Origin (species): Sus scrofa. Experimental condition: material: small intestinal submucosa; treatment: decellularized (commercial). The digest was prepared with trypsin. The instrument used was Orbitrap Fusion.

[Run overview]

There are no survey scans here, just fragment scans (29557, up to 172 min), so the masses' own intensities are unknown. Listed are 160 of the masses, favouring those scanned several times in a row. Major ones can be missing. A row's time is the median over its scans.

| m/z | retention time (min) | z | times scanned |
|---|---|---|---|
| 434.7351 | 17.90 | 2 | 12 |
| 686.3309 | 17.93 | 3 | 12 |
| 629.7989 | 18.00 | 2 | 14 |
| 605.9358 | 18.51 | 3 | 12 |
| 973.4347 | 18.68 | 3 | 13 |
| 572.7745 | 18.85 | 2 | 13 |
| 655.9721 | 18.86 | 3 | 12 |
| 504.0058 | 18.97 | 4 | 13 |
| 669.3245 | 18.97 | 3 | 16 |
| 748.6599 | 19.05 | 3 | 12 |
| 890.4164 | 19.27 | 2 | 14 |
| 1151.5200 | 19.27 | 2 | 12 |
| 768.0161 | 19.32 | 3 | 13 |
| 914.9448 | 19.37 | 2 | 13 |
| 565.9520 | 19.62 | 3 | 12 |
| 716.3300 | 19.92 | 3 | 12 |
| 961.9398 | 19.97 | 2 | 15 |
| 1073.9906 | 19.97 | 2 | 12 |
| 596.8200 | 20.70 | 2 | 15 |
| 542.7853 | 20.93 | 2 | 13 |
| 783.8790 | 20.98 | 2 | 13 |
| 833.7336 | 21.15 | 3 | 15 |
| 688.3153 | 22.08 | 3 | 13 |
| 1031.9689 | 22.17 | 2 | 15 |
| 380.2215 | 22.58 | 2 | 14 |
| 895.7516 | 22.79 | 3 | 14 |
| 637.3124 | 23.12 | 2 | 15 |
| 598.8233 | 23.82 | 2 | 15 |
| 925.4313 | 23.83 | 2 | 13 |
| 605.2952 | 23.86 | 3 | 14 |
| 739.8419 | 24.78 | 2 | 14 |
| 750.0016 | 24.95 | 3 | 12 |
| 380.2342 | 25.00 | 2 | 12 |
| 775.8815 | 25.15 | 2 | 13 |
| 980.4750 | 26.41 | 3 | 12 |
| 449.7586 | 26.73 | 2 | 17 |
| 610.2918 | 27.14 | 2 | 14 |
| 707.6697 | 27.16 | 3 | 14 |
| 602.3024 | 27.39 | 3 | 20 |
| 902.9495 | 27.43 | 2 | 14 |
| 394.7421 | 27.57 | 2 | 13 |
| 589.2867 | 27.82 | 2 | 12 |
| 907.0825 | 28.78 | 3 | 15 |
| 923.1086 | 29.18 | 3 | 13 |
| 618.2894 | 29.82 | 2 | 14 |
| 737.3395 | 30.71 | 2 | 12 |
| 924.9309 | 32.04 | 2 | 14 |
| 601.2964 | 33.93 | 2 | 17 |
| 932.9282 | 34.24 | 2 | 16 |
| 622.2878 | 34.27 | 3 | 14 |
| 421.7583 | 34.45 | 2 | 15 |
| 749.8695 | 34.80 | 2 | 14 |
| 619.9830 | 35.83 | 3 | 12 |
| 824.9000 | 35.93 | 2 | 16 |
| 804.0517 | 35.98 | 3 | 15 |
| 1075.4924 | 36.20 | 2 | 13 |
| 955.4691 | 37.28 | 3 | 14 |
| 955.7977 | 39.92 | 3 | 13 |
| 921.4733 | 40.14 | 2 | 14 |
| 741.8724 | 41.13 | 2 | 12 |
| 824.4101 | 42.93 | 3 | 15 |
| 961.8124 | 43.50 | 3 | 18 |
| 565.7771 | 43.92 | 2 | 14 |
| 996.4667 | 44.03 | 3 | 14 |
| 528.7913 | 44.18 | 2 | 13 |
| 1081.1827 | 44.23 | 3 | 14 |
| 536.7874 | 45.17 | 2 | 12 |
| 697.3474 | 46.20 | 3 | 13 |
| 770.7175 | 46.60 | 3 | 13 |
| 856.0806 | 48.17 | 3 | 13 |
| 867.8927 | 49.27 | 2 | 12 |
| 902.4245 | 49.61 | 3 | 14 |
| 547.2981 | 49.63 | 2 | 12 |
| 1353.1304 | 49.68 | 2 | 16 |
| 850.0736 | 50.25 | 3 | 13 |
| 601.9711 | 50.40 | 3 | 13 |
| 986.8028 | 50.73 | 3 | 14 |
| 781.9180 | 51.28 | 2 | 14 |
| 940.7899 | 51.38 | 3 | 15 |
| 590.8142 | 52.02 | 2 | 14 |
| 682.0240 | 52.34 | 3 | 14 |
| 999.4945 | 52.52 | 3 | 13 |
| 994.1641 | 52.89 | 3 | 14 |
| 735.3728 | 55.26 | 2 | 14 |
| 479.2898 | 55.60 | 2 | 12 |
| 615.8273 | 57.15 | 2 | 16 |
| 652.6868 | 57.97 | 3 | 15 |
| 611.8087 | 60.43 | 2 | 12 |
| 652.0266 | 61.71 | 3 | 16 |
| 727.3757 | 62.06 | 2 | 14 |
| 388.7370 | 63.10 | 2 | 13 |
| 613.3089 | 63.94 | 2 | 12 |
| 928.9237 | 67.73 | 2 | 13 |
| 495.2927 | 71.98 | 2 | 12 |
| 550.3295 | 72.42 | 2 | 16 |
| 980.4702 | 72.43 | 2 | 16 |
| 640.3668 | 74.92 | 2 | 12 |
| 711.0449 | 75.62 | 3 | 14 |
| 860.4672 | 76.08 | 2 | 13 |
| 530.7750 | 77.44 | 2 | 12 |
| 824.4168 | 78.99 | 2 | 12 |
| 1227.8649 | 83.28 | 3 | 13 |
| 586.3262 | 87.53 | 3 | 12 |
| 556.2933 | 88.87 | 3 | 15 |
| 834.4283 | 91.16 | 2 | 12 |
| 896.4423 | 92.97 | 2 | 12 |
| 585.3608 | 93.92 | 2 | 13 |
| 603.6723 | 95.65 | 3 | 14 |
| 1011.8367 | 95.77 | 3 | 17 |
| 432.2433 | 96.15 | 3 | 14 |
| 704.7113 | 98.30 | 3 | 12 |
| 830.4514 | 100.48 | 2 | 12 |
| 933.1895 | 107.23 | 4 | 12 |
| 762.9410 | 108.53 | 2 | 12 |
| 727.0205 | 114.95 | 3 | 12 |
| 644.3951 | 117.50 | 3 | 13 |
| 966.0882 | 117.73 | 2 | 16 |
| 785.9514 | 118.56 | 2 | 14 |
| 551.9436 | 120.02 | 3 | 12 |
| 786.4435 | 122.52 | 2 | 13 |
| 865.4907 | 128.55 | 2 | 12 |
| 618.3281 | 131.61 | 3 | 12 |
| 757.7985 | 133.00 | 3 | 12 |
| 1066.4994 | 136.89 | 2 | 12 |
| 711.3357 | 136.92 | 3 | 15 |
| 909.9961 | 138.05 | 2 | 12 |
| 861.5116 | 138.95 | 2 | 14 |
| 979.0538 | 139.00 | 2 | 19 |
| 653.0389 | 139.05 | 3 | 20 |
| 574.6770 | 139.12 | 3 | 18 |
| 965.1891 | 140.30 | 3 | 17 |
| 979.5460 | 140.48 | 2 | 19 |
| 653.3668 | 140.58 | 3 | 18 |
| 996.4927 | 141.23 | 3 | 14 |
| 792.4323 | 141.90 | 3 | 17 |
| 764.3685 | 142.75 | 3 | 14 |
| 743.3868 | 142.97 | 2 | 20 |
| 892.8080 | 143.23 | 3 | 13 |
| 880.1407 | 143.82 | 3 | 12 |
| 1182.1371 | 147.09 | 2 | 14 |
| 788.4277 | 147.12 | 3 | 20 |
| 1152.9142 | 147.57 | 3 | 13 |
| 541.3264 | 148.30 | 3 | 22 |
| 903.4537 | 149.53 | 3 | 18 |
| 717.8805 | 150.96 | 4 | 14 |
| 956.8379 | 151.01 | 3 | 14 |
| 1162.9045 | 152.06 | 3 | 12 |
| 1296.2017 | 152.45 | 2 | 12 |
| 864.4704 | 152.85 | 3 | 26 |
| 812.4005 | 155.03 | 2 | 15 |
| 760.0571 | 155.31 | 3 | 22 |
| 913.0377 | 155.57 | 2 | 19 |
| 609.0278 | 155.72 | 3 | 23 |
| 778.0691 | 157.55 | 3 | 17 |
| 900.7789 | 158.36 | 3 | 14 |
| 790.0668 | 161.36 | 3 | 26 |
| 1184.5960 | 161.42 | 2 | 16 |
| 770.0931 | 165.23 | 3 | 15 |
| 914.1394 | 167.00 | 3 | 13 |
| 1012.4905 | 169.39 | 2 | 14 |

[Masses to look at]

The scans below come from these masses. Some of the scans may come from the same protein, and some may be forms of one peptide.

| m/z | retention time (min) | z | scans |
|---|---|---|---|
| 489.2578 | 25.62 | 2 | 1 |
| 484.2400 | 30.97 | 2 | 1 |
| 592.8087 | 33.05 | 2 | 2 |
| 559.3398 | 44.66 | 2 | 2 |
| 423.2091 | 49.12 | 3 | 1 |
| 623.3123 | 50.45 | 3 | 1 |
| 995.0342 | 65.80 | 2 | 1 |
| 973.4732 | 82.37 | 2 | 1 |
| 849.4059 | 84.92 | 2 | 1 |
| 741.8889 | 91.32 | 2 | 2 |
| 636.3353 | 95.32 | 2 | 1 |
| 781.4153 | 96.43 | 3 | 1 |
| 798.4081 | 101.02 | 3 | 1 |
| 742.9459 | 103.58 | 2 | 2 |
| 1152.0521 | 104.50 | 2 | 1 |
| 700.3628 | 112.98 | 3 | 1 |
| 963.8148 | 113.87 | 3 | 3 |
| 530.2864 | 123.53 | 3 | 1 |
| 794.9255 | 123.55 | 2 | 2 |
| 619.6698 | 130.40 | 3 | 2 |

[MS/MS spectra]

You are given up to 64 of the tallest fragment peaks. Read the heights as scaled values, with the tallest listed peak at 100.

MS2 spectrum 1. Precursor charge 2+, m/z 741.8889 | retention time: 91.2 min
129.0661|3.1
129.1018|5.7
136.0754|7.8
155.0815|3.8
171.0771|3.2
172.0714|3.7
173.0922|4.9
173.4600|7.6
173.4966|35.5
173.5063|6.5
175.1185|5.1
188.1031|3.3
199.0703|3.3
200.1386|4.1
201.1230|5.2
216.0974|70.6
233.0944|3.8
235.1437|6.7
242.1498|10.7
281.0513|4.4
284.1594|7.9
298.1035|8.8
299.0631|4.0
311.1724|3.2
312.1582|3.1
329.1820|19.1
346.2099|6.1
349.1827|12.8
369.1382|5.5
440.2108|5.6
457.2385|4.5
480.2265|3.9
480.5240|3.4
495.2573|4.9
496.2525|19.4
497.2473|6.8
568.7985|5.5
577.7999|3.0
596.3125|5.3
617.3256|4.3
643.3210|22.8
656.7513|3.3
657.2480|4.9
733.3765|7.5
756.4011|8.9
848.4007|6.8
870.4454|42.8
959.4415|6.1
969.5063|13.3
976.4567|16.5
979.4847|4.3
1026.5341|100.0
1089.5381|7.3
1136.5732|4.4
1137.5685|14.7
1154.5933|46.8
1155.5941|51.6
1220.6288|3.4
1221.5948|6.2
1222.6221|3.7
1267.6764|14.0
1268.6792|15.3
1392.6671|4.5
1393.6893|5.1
Possible sequences:
* TNIQGVNLFFSSR - 99%
Protein: C4a anaphylatoxin (A0A8D1JAI8)
Marked peaks:
175.1185	y1
188.1031	a2
199.0703	b2-NH3
216.0974	b2
242.1498	int. IQ
311.1724	b3-H2O
312.1582	b3-NH3
329.1820	b3
349.1827	y3
440.2108	b4-NH3
457.2385	b4
495.2573	int. LFFS
496.2525	y4
568.7985	y10-H2O++
577.7999	y10++
643.3210	y5
733.3765	parent-NH3++
756.4011	y6
870.4454	y7
969.5063	y8
1026.5341	y9
1136.5732	y10-H2O
1137.5685	y10-NH3
1154.5933	y10
1155.5941	y10 13C
1267.6764	y11
1268.6792	y11 13C

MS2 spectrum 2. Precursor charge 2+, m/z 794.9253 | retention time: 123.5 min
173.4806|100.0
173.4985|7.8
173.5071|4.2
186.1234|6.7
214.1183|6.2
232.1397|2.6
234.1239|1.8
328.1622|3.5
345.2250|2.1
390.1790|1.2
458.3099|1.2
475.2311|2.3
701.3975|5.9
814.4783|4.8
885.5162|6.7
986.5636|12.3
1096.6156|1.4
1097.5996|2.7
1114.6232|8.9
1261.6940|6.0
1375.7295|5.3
Possible sequences:
* NVNFQTAINEILGR - 99%
Protein: C4a anaphylatoxin (A0A8D1JAI8)
Marked peaks:
186.1234	a2
214.1183	b2
232.1397	y2
328.1622	b3
345.2250	y3
390.1790	int. NFQ
458.3099	y4
475.2311	b4
701.3975	y6
814.4783	y7
885.5162	y8
986.5636	y9
1096.6156	y10-H2O
1097.5996	y10-NH3
1114.6232	y10
1261.6940	y11
1375.7295	y12

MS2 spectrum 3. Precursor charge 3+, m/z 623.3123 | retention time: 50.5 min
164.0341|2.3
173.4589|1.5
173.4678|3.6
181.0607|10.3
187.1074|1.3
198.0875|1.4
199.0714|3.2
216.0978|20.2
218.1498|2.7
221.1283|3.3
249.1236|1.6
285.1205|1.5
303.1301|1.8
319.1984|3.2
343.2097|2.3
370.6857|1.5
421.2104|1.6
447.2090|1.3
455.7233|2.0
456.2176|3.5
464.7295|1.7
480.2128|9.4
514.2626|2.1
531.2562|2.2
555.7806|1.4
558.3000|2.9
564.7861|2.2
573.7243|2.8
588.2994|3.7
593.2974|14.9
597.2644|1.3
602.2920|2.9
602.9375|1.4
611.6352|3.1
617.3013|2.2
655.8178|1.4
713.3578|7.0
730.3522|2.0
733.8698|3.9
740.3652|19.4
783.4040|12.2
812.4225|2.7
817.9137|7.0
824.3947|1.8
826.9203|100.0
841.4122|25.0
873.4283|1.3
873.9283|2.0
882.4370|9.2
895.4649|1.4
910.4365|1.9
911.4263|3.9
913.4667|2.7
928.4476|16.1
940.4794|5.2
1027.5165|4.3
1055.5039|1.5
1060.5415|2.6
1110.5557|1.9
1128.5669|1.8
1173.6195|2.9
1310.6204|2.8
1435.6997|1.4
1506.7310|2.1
Possible sequences:
* SQSVRPGTDVTFIC(cm)TAK - 99%
Protein: Basement membrane-specific heparan sulfate proteoglycan core protein (A0A481BCW8)
Marked peaks:
187.1074	int. SV
198.0875	b2-H2O
199.0714	b2-NH3
216.0978	b2
218.1498	y2
221.1283	int. TF-CO
249.1236	int. TF
285.1205	b3-H2O
303.1301	b3
319.1984	y3
343.2097	int. SVR
370.6857	y6++
421.2104	y7++
455.7233	b9-H2O++
456.2176	b9-NH3++
464.7295	b9++
480.2128	y4
514.2626	b10++
555.7806	b11-H2O++
558.3000	b5
564.7861	b11++
593.2974	y5
655.8178	y12++
733.8698	y13++
740.3652	y6
783.4040	y14++
817.9137	y15-H2O++
826.9203	y15++
841.4122	y7
882.4370	y16-NH3++
910.4365	b9-H2O
911.4263	b9-NH3
928.4476	b9
940.4794	y8
1027.5165	b10
1055.5039	y9
1110.5557	b11-H2O
1128.5669	b11
1310.6204	y12

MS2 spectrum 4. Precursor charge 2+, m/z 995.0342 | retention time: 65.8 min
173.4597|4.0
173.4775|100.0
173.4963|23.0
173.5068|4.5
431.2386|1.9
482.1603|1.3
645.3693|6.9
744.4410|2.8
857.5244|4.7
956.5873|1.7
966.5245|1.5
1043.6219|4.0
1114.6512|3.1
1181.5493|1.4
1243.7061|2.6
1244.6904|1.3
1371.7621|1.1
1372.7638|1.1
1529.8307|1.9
Possible sequences:
* VVSSSGTQEASVLVTIQQR - 99%
Protein: Basement membrane-specific heparan sulfate proteoglycan core protein (A0A481BCW8)
Marked peaks:
431.2386	y3
645.3693	y5
744.4410	y6
857.5244	y7
956.5873	y8
1043.6219	y9
1114.6512	y10
1243.7061	y11
1371.7621	y12
1372.7638	y12 13C
1529.8307	y14

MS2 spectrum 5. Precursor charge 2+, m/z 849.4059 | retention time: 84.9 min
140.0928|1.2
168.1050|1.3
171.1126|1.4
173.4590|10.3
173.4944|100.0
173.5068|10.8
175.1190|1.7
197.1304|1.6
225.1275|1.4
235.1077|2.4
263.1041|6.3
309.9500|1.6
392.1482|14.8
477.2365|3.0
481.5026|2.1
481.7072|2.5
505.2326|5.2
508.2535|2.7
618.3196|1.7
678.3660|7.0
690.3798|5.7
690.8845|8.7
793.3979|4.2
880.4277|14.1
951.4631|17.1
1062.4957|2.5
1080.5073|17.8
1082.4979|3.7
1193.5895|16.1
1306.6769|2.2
Possible sequences:
* FDEILEASDGIM(diox)VAR - 85%
Protein: Pyruvate kinase (A0A480JGH8)
Marked peaks:
171.1126	int. GI
175.1190	y1
235.1077	a2
263.1041	b2
392.1482	b3
477.2365	a4
505.2326	b4
508.2535	y4
618.3196	b5
678.3660	y6
793.3979	y7
880.4277	y8
951.4631	y9
1062.4957	y10-H2O
1080.5073	y10
1193.5895	y11
1306.6769	y12

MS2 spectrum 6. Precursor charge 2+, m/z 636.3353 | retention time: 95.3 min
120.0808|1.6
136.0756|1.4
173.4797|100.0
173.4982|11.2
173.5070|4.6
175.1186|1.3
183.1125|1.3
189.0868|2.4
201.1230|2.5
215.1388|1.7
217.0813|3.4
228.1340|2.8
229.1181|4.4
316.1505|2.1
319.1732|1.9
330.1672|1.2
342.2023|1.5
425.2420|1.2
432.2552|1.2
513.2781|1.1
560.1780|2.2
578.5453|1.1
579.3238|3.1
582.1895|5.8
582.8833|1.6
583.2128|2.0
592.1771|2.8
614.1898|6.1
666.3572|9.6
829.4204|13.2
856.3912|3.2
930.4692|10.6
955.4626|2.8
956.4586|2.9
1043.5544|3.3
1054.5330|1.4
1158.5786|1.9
Possible sequences:
* LDLTYSFLGSR - 99%
Protein: Basement membrane-specific heparan sulfate proteoglycan core protein (A0A481BCW8)
Marked peaks:
120.0808	F immonium
136.0756	Y immonium
175.1186	y1
201.1230	a2
229.1181	b2
319.1732	y3
330.1672	int. DLT
342.2023	b3
425.2420	b4-H2O
432.2552	y4
513.2781	y9-H2O++
579.3238	y5
666.3572	y6
829.4204	y7
930.4692	y8
1043.5544	y9
1158.5786	y10

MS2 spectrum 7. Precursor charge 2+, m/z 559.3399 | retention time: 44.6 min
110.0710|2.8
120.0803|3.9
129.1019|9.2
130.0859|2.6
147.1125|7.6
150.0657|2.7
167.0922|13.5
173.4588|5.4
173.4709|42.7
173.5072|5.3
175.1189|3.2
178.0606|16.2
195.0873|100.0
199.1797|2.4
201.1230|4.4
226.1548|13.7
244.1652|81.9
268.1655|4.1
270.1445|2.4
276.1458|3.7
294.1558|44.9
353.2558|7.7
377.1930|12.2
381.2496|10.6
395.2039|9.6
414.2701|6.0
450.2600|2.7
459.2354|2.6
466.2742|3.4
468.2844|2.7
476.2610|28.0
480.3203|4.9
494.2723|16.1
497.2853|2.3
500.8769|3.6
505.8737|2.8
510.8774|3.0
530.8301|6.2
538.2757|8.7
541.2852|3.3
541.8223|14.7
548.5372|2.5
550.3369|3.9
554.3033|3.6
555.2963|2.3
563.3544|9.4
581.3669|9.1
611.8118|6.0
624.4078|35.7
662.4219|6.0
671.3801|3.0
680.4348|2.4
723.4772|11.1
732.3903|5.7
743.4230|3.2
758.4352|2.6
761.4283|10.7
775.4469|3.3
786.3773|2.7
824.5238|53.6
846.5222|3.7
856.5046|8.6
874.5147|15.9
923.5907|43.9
Possible sequences:
* GHVTVPIGIPK - 99%
Protein: C4a anaphylatoxin (A0A8D1JAI8)
Marked peaks:
110.0710	H immonium
129.1019	y1-H2O
130.0859	y1-NH3
147.1125	y1
167.0922	a2
195.0873	b2
201.1230	int. VT
226.1548	y2-H2O
244.1652	y2
268.1655	int. PIG
276.1458	b3-H2O
294.1558	b3
377.1930	b4-H2O
381.2496	int. PIGI
395.2039	b4
414.2701	y4
466.2742	a5
476.2610	b5-H2O
494.2723	b5
530.8301	y10++
550.3369	parent-H2O++
624.4078	y6
723.4772	y7
743.4230	b8-H2O
761.4283	b8
824.5238	y8
846.5222	a9
856.5046	b9-H2O
874.5147	b9
923.5907	y9

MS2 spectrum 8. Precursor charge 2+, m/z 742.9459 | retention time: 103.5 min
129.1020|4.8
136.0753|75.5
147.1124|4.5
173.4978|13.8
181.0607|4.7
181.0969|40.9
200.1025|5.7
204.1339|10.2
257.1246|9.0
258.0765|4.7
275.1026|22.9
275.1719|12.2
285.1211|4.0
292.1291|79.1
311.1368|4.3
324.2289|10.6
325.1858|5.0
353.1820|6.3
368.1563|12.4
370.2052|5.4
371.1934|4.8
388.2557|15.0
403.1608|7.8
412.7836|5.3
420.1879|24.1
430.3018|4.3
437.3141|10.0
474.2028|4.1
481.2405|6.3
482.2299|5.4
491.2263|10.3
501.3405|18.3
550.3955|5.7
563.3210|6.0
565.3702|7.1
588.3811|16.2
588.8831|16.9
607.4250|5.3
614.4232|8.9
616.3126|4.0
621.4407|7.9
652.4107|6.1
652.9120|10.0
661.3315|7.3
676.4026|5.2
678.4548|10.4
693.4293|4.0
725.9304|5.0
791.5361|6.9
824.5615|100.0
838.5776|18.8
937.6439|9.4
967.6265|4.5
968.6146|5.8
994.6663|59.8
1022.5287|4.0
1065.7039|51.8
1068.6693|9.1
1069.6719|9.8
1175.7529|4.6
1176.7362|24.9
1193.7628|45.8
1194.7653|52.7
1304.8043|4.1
Possible sequences:
* YQQAGLPLIILAGK - 99%
Protein: Cytoplasmic aconitate hydratase (ACO1, A0A8D1WH67)
Marked peaks:
129.1020	y1-H2O
136.0753	Y immonium
147.1124	y1
200.1025	int. QA
204.1339	y2
257.1246	int. QQ
275.1026	b2-NH3
275.1719	y3
292.1291	b2
324.2289	int. LPL
388.2557	y4
403.1608	b3-NH3
412.7836	y8++
420.1879	b3
437.3141	int. LPLI
474.2028	b4-NH3
491.2263	b4
501.3405	y5
550.3955	int. PLIIL
614.4232	y6
661.3315	b6
824.5615	y8
937.6439	y9
994.6663	y10
1065.7039	y11
1176.7362	y12-NH3
1193.7628	y12
1194.7653	y12 13C
1304.8043	y13-NH3

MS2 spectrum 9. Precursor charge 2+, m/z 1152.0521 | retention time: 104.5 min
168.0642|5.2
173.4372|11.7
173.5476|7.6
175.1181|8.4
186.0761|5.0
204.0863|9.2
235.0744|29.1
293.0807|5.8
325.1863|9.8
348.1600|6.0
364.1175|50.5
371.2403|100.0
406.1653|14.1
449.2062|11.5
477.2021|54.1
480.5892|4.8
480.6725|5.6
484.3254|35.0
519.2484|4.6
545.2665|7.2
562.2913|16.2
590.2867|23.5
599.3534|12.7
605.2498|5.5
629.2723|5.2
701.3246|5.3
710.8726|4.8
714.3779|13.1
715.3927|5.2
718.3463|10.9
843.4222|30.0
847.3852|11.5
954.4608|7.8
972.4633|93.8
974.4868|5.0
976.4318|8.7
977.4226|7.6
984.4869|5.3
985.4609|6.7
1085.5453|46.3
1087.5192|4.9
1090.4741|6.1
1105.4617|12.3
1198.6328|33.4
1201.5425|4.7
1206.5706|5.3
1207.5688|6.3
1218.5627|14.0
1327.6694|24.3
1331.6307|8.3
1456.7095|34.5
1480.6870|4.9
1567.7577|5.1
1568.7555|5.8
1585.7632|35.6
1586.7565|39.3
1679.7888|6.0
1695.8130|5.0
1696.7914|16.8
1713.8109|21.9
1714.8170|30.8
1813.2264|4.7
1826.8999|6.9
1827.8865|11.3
Possible sequences:
* AM(diox)ELLQEEELIEEDDIPVR - 85%
Protein: C4a anaphylatoxin (A0A8D1JAI8)
Marked peaks:
175.1181	y1
235.0744	b2
293.0807	int. M(diox)E
364.1175	b3
371.2403	y3
406.1653	int. M(diox)EL
449.2062	a4
477.2021	b4
484.3254	y4
519.2484	int. M(diox)ELL
562.2913	a5
590.2867	b5
599.3534	y5
701.3246	b6-NH3
714.3779	y6
718.3463	b6
843.4222	y7
847.3852	b7
954.4608	y8-H2O
972.4633	y8
976.4318	b8
1085.5453	y9
1105.4617	b9
1198.6328	y10
1201.5425	b10-NH3
1218.5627	b10
1327.6694	y11
1331.6307	b11
1456.7095	y12
1567.7577	y13-H2O
1568.7555	y13-H2O 13C
1585.7632	y13
1586.7565	y13 13C
1695.8130	y14-H2O
1696.7914	y14-NH3
1713.8109	y14
1714.8170	y14 13C
1826.8999	y15

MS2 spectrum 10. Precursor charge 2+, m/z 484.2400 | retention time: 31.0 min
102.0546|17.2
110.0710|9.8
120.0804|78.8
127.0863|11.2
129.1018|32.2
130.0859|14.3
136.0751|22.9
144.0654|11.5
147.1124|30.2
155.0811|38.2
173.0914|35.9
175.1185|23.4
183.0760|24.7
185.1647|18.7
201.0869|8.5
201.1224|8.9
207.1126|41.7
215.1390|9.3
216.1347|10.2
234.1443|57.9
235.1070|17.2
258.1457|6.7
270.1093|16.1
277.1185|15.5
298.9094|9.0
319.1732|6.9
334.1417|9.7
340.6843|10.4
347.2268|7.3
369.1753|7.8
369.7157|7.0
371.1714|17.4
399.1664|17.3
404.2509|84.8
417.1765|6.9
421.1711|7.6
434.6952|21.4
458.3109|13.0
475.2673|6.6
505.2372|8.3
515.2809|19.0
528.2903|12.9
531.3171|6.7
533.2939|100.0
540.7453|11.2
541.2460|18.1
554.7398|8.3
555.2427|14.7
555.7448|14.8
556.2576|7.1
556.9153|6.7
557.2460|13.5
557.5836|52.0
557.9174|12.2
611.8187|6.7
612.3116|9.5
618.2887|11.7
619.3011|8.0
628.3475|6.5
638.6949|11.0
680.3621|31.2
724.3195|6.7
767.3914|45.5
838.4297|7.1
Possible sequences:
* EASFEGISK - 99%
Protein: Xaa-Pro dipeptidase (PEPD, A0A8D0NEP1)
Marked peaks:
102.0546	a1
120.0804	F immonium
129.1018	y1-H2O
130.0859	y1-NH3
147.1124	y1
173.0914	a2
183.0760	b2-H2O
201.0869	b2
201.1224	int. IS
207.1126	int. SF-CO
216.1347	y2-H2O
234.1443	y2
235.1070	int. SF
258.1457	y5-H2O++
270.1093	b3-H2O
277.1185	int. FE
334.1417	int. FEG
340.6843	y6++
347.2268	y3
404.2509	y4
417.1765	b4-H2O
421.1711	int. SFEG
515.2809	y5-H2O
533.2939	y5
680.3621	y6
767.3914	y7
838.4297	y8

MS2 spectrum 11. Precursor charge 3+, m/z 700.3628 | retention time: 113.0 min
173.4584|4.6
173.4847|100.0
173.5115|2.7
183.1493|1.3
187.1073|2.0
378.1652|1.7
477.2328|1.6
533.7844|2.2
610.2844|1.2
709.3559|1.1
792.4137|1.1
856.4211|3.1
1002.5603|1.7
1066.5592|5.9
Possible sequences:
* DVYVVTDQIPIFVTM(ox)SQK - 90%
Protein: Transmembrane glycoprotein NMB (GPNMB, A0A4X1T3F0)
Marked peaks:
187.1073	a2
378.1652	b3
477.2328	b4
533.7844	y9++
610.2844	y5
709.3559	y6
856.4211	y7
1002.5603	y9-CH4SO
1066.5592	y9

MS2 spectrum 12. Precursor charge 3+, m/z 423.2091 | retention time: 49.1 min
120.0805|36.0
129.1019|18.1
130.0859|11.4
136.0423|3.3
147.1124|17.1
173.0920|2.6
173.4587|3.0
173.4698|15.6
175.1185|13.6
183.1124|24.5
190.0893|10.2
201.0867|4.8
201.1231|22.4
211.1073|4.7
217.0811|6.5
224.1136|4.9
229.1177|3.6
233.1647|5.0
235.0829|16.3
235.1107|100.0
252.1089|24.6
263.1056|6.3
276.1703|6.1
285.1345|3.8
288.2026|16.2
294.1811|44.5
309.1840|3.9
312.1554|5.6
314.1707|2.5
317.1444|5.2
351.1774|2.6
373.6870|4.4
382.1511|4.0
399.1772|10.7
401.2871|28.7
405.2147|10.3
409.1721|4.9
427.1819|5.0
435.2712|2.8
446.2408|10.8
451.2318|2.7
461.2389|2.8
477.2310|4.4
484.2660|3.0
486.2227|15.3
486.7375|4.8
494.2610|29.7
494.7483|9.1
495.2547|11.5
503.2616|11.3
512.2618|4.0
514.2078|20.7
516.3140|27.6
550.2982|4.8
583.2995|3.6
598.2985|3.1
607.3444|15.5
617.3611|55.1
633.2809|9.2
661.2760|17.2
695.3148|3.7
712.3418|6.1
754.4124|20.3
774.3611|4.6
Possible sequences:
* M(diox)VNHFIAEFK - 85%
Protein: Heat shock cognate 71 kDa protein isoform X1 (A0A480ECX1)
Marked peaks:
120.0805	F immonium
129.1019	y1-H2O
130.0859	y1-NH3
136.0423	a1
147.1124	y1
173.0920	int. AE-CO
201.0867	int. AE
224.1136	int. NH-CO
235.1107	a2
252.1089	int. NH
263.1056	b2
276.1703	y2-H2O
285.1345	int. HF
294.1811	y2
314.1707	int. IAE
351.1774	int. VNH
399.1772	int. NHF
405.2147	y3-H2O
446.2408	y7++
461.2389	int. FIAE
477.2310	y4-NH3
494.2610	y4
494.7483	y8-NH3++
503.2616	y8++
512.2618	int. NHFI
514.2078	b4
607.3444	y5
633.2809	a5
661.2760	b5
754.4124	y6
774.3611	b6

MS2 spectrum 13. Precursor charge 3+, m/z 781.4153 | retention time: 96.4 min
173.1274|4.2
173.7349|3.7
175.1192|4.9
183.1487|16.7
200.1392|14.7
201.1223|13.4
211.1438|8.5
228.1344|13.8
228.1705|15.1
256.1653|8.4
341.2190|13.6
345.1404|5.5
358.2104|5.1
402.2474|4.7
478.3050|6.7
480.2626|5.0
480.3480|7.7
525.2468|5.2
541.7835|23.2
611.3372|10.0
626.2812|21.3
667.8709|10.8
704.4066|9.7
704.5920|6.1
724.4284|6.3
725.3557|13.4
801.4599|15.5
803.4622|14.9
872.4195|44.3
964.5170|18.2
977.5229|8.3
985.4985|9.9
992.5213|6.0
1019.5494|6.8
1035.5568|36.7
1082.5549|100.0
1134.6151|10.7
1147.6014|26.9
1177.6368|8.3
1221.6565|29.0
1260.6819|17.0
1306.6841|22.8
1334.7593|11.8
Possible sequences:
* VKDVYVVTDQIPIFVTM(diox)SQK - 85%
Protein: Transmembrane glycoprotein NMB (GPNMB, A0A4X1T3F0)
Marked peaks:
173.1274	int. VT-CO
201.1223	int. VT
211.1438	b2-NH3
228.1705	b2
345.1404	int. TDQ
358.2104	int. PIF
541.7835	y9++
626.2812	y5
704.4066	b6
725.3557	y6
803.4622	b7
872.4195	y7
985.4985	y8
1019.5494	b9
1082.5549	y9
1147.6014	b10
1177.6368	y10-H2O
1260.6819	b11
1306.6841	y11-NH3

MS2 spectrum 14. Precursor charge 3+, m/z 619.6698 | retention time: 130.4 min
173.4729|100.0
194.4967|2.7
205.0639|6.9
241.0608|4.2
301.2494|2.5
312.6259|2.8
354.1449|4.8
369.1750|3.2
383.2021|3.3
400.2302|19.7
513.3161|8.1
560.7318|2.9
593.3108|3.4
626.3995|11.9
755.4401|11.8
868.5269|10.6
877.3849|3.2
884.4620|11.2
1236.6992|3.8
Possible sequences:
* GM(ox)VFGIPDGVLELIPQR - 90%
Protein: Basement membrane-specific heparan sulfate proteoglycan core protein (A0A481BCW8)
Marked peaks:
205.0639	b2
369.1750	int. PDGV
383.2021	y3-NH3
400.2302	y3
513.3161	y4
626.3995	y5
755.4401	y6
868.5269	y7
1236.6992	y11

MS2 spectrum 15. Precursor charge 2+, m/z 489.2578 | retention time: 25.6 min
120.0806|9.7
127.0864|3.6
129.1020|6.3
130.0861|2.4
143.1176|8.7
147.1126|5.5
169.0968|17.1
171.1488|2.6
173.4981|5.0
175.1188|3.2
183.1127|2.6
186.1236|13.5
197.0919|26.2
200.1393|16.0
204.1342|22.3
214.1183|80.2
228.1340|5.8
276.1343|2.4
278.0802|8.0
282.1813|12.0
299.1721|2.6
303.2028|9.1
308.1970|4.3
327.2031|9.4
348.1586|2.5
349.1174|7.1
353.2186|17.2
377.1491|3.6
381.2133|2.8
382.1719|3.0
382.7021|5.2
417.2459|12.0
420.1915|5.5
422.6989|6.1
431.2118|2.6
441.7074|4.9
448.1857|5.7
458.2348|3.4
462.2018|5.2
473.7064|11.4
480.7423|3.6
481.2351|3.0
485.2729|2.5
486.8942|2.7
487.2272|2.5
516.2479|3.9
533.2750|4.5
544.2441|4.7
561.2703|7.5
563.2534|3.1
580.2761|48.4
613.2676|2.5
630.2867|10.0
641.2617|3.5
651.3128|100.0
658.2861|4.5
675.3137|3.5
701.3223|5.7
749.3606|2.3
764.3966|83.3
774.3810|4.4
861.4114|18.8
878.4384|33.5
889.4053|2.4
Possible sequences:
* VNLAM(diox)NVGK - 90%
Protein: Pyruvate kinase (A0A480JGH8)
Marked peaks:
129.1020	y1-H2O
130.0861	y1-NH3
147.1126	y1
186.1236	a2
197.0919	b2-NH3
200.1393	int. NL-CO
204.1342	y2
214.1183	b2
228.1340	int. NL
278.0802	int. M(diox)N
299.1721	int. NLA
303.2028	y3
327.2031	b3
348.1586	int. LAM(diox)
349.1174	int. AM(diox)N
377.1491	int. M(diox)NV
381.2133	b4-NH3
382.7021	y7++
417.2459	y4
431.2118	y8-NH3++
448.1857	int. AM(diox)NV
462.2018	int. NLAM(diox)
480.7423	parent-NH3++
533.2750	a5
544.2441	b5-NH3
561.2703	b5
563.2534	y5-NH3
580.2761	y5
651.3128	y6
658.2861	b6-NH3
675.3137	b6
764.3966	y7
774.3810	b7
861.4114	y8-NH3
878.4384	y8

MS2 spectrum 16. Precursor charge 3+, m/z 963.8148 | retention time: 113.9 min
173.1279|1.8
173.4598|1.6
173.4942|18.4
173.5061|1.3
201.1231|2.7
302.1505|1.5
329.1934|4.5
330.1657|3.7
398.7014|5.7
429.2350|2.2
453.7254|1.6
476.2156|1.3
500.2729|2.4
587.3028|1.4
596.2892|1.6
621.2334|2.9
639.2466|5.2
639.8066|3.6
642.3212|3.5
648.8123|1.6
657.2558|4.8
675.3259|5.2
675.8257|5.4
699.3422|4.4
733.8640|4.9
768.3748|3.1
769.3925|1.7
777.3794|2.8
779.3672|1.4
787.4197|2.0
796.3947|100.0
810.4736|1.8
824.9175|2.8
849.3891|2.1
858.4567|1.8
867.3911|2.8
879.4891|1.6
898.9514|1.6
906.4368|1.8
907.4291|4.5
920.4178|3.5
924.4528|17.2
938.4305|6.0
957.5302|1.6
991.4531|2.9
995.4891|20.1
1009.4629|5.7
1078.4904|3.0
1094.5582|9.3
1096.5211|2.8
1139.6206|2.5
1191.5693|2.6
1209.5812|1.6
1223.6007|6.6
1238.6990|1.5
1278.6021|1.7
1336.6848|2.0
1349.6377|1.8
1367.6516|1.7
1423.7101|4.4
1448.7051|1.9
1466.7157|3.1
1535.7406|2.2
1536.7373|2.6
Possible sequences:
* ATFSSM(diox)PLAASISAVSLEVAQPGPSEGPR - 90%
Protein: Basement membrane-specific heparan sulfate proteoglycan core protein (A0A481BCW8)
Marked peaks:
173.1279	int. SI-CO
201.1231	int. SI
302.1505	b3-H2O
329.1934	y3
330.1657	int. SLE
398.7014	y8++
429.2350	int. VSLE
453.7254	y9-H2O++
476.2156	b5-H2O
639.2466	b6-H2O
642.3212	y6
657.2558	b6
699.3422	y7
779.3672	y8-NH3
796.3947	y8
867.3911	b8
906.4368	y9-H2O
907.4291	y9-NH3
920.4178	b9-H2O
924.4528	y9
938.4305	b9
991.4531	b10-H2O
995.4891	y10
1009.4629	b10
1078.4904	b11-H2O
1094.5582	y11
1191.5693	b12-H2O
1209.5812	b12
1223.6007	y12
1278.6021	b13-H2O
1336.6848	y13
1349.6377	b14-H2O
1367.6516	b14
1423.7101	y14
1448.7051	b15-H2O
1466.7157	b15
1535.7406	b16-H2O
1536.7373	b16-H2O 13C

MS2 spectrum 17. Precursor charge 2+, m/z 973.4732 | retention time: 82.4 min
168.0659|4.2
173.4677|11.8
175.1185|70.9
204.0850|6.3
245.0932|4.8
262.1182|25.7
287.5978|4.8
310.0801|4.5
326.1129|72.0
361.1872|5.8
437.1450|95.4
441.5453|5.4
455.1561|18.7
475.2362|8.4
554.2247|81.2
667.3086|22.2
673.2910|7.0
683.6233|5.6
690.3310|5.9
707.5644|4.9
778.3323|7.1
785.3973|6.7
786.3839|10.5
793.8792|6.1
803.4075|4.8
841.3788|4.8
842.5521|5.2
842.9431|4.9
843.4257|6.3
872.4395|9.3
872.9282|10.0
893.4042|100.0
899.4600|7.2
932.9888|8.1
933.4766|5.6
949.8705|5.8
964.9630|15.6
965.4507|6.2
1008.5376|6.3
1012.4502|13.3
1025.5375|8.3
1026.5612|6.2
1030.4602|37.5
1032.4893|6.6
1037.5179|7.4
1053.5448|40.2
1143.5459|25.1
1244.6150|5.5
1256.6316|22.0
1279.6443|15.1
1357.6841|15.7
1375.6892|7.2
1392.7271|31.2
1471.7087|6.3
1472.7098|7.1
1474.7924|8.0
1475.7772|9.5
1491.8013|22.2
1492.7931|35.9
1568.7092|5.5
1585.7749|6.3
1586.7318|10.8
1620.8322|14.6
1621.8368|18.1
Possible sequences:
* FNVNNTILHPEIVEC(triox)R - 90%
Protein: Xaa-Pro dipeptidase (PEPD, A0A8D0NEP1)
Marked peaks:
175.1185	y1
245.0932	b2-NH3
262.1182	b2
326.1129	y2
361.1872	b3
437.1450	y3-H2O
455.1561	y3
475.2362	b4
554.2247	y4
667.3086	y5
673.2910	b6-NH3
690.3310	b6
778.3323	y6-H2O
785.3973	b7-H2O
786.3839	b7-NH3
803.4075	b7
893.4042	y7
899.4600	b8-NH3
964.9630	parent-NH3++
1012.4502	y8-H2O
1030.4602	y8
1053.5448	b9
1143.5459	y9
1256.6316	y10
1279.6443	b11
1357.6841	y11
1375.6892	b12-NH3
1392.7271	b12
1471.7087	y12
1472.7098	y12 13C
1474.7924	b13-NH3
1491.8013	b13
1492.7931	b13 13C
1585.7749	y13
1620.8322	b14
1621.8368	b14 13C

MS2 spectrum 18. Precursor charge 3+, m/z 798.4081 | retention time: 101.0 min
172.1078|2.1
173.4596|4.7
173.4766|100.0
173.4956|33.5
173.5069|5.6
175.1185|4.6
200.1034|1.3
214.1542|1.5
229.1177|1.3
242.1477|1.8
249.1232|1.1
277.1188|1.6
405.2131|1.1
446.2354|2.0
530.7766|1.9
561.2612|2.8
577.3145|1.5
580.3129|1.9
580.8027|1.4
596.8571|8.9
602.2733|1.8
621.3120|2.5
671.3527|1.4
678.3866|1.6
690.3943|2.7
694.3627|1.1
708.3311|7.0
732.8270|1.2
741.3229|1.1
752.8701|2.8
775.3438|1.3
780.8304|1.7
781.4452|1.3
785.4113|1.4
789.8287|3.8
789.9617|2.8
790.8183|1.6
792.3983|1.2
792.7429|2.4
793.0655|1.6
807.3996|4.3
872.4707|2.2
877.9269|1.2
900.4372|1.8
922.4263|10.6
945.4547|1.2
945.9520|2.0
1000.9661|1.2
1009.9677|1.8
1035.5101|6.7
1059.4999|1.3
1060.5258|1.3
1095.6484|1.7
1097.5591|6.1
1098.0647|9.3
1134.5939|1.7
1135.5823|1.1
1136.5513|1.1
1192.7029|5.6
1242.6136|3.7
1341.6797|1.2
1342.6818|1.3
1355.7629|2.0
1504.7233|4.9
Possible sequences:
* QAPQTIHLPSGEVLDVFDAAER - 99%
Protein: Cytoplasmic aconitate hydratase (ACO1, A0A8D1WH67)
Marked peaks:
172.1078	a2
175.1185	y1
200.1034	b2
446.2354	y4
561.2612	y5
621.3120	b12-H2O++
671.3527	b13-NH3++
690.3943	int. PQTIHL
708.3311	y6
752.8701	y14++
792.3983	parent-H2O+++
792.7429	parent-NH3+++
807.3996	y7
872.4707	b8-NH3
877.9269	y16++
922.4263	y8
1035.5101	y9
1097.5591	y20++
1098.0647	y20++ 13C
1134.5939	y10
1242.6136	b12-NH3
1341.6797	b13-NH3
1342.6818	b13-NH3 13C
1504.7233	y14

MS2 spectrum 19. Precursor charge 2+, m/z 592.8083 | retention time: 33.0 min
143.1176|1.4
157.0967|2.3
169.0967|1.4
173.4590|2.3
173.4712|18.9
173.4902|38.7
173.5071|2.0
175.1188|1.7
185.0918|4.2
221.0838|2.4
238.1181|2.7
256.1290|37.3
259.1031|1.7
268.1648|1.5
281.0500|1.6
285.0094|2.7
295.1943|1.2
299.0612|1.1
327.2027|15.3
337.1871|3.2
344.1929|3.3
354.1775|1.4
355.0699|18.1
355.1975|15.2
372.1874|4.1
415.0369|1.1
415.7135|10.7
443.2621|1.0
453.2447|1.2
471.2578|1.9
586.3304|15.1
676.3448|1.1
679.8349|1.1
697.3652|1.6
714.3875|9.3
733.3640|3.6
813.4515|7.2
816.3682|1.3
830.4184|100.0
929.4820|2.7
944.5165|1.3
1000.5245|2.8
Possible sequences:
* SPAVPGGAM(diox)PIR - 85%
Protein: Basement membrane-specific heparan sulfate proteoglycan core protein (A0A481BCW8)
Marked peaks:
157.0967	a2
169.0967	int. PA
175.1188	y1
185.0918	b2
238.1181	b3-H2O
256.1290	b3
268.1648	int. PAV
327.2027	a4
337.1871	b4-H2O
355.1975	b4
415.7135	y8++
676.3448	y6
733.3640	y7
830.4184	y8
929.4820	y9
1000.5245	y10

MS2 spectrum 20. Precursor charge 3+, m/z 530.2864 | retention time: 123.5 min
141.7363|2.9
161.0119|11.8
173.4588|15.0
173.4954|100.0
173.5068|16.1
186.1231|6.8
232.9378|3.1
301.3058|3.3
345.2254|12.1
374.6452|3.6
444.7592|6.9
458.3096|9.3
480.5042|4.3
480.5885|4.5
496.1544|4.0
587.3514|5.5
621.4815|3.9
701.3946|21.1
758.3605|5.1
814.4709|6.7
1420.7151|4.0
Same neutral mass as scan 2, at another charge and at about the same time. Recurring here: that scan's y3, y4, y6 and y7.
Possible sequences:
* NVNFQTAINEILGR - 90%
Protein: C4a anaphylatoxin (A0A8D1JAI8)
Marked peaks:
186.1231	a2
345.2254	y3
458.3096	y4
587.3514	y5
701.3946	y6
814.4709	y7

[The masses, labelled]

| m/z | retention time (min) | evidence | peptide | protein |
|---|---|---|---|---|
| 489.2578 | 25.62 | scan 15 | VNLAM(diox)NVGK | Pyruvate kinase (A0A480JGH8) |
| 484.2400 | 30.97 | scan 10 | EASFEGISK | PEPD |
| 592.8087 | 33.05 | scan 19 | SPAVPGGAM(diox)PIR | Basement membrane-specific heparan sulfate proteoglycan core protein (A0A481BCW8) |
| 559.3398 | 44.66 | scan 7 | GHVTVPIGIPK | C4a anaphylatoxin (A0A8D1JAI8) |
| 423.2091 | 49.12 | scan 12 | M(diox)VNHFIAEFK | Heat shock cognate 71 kDa protein isoform X1 (A0A480ECX1) |
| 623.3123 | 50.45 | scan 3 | SQSVRPGTDVTFIC(cm)TAK | Basement membrane-specific heparan sulfate proteoglycan core protein (A0A481BCW8) |
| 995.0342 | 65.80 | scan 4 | VVSSSGTQEASVLVTIQQR | Basement membrane-specific heparan sulfate proteoglycan core protein (A0A481BCW8) |
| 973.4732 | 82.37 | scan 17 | FNVNNTILHPEIVEC(triox)R | PEPD |
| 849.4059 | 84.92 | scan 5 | FDEILEASDGIM(diox)VAR | Pyruvate kinase (A0A480JGH8) |
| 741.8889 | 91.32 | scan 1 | TNIQGVNLFFSSR | C4a anaphylatoxin (A0A8D1JAI8) |
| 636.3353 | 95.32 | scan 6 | LDLTYSFLGSR | Basement membrane-specific heparan sulfate proteoglycan core protein (A0A481BCW8) |
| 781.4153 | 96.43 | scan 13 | VKDVYVVTDQIPIFVTM(diox)SQK | GPNMB |
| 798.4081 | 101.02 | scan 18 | QAPQTIHLPSGEVLDVFDAAER | ACO1 |
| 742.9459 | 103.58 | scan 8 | YQQAGLPLIILAGK | ACO1 |
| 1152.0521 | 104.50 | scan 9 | AM(diox)ELLQEEELIEEDDIPVR | C4a anaphylatoxin (A0A8D1JAI8) |
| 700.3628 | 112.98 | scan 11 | DVYVVTDQIPIFVTM(ox)SQK | GPNMB |
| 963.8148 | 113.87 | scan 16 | ATFSSM(diox)PLAASISAVSLEVAQPGPSEGPR | Basement membrane-specific heparan sulfate proteoglycan core protein (A0A481BCW8) |
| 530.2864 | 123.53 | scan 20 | NVNFQTAINEILGR | C4a anaphylatoxin (A0A8D1JAI8) |
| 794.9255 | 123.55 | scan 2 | NVNFQTAINEILGR | C4a anaphylatoxin (A0A8D1JAI8) |
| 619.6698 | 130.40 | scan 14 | GM(ox)VFGIPDGVLELIPQR | Basement membrane-specific heparan sulfate proteoglycan core protein (A0A481BCW8) |

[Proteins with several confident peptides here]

- Scans 1, 2, 7, 9 and 20: 4 peptides of C4a anaphylatoxin (A0A8D1JAI8). These scans cover residues 125-137, 428-438, 679-692 and 755-773 of its 1791 residues.
- Scans 3, 4, 6, 14, 16 and 19: 6 peptides of Basement membrane-specific heparan sulfate proteoglycan core protein (A0A481BCW8). These scans cover residues 489-505, 1499-1527, 1784-1800, 2518-2536, 2732-2743 and 4099-4109 of its 4403 residues.
- Scans 5 and 15: 2 peptides of Pyruvate kinase (A0A480JGH8). These scans cover residues 280-294 and 490-498 of its 531 residues.
- Scans 8 and 18: 2 peptides of Cytoplasmic aconitate hydratase (ACO1, A0A8D1WH67). These scans cover residues 737-772 of its 919 residues.
- Scans 10 and 17: 2 peptides of Xaa-Pro dipeptidase (PEPD, A0A8D0NEP1). These scans cover residues 160-184 of its 542 residues.
- Scans 11 and 13: 2 peptides of Transmembrane glycoprotein NMB (GPNMB, A0A4X1T3F0). These scans cover residues 260-279 of its 587 residues.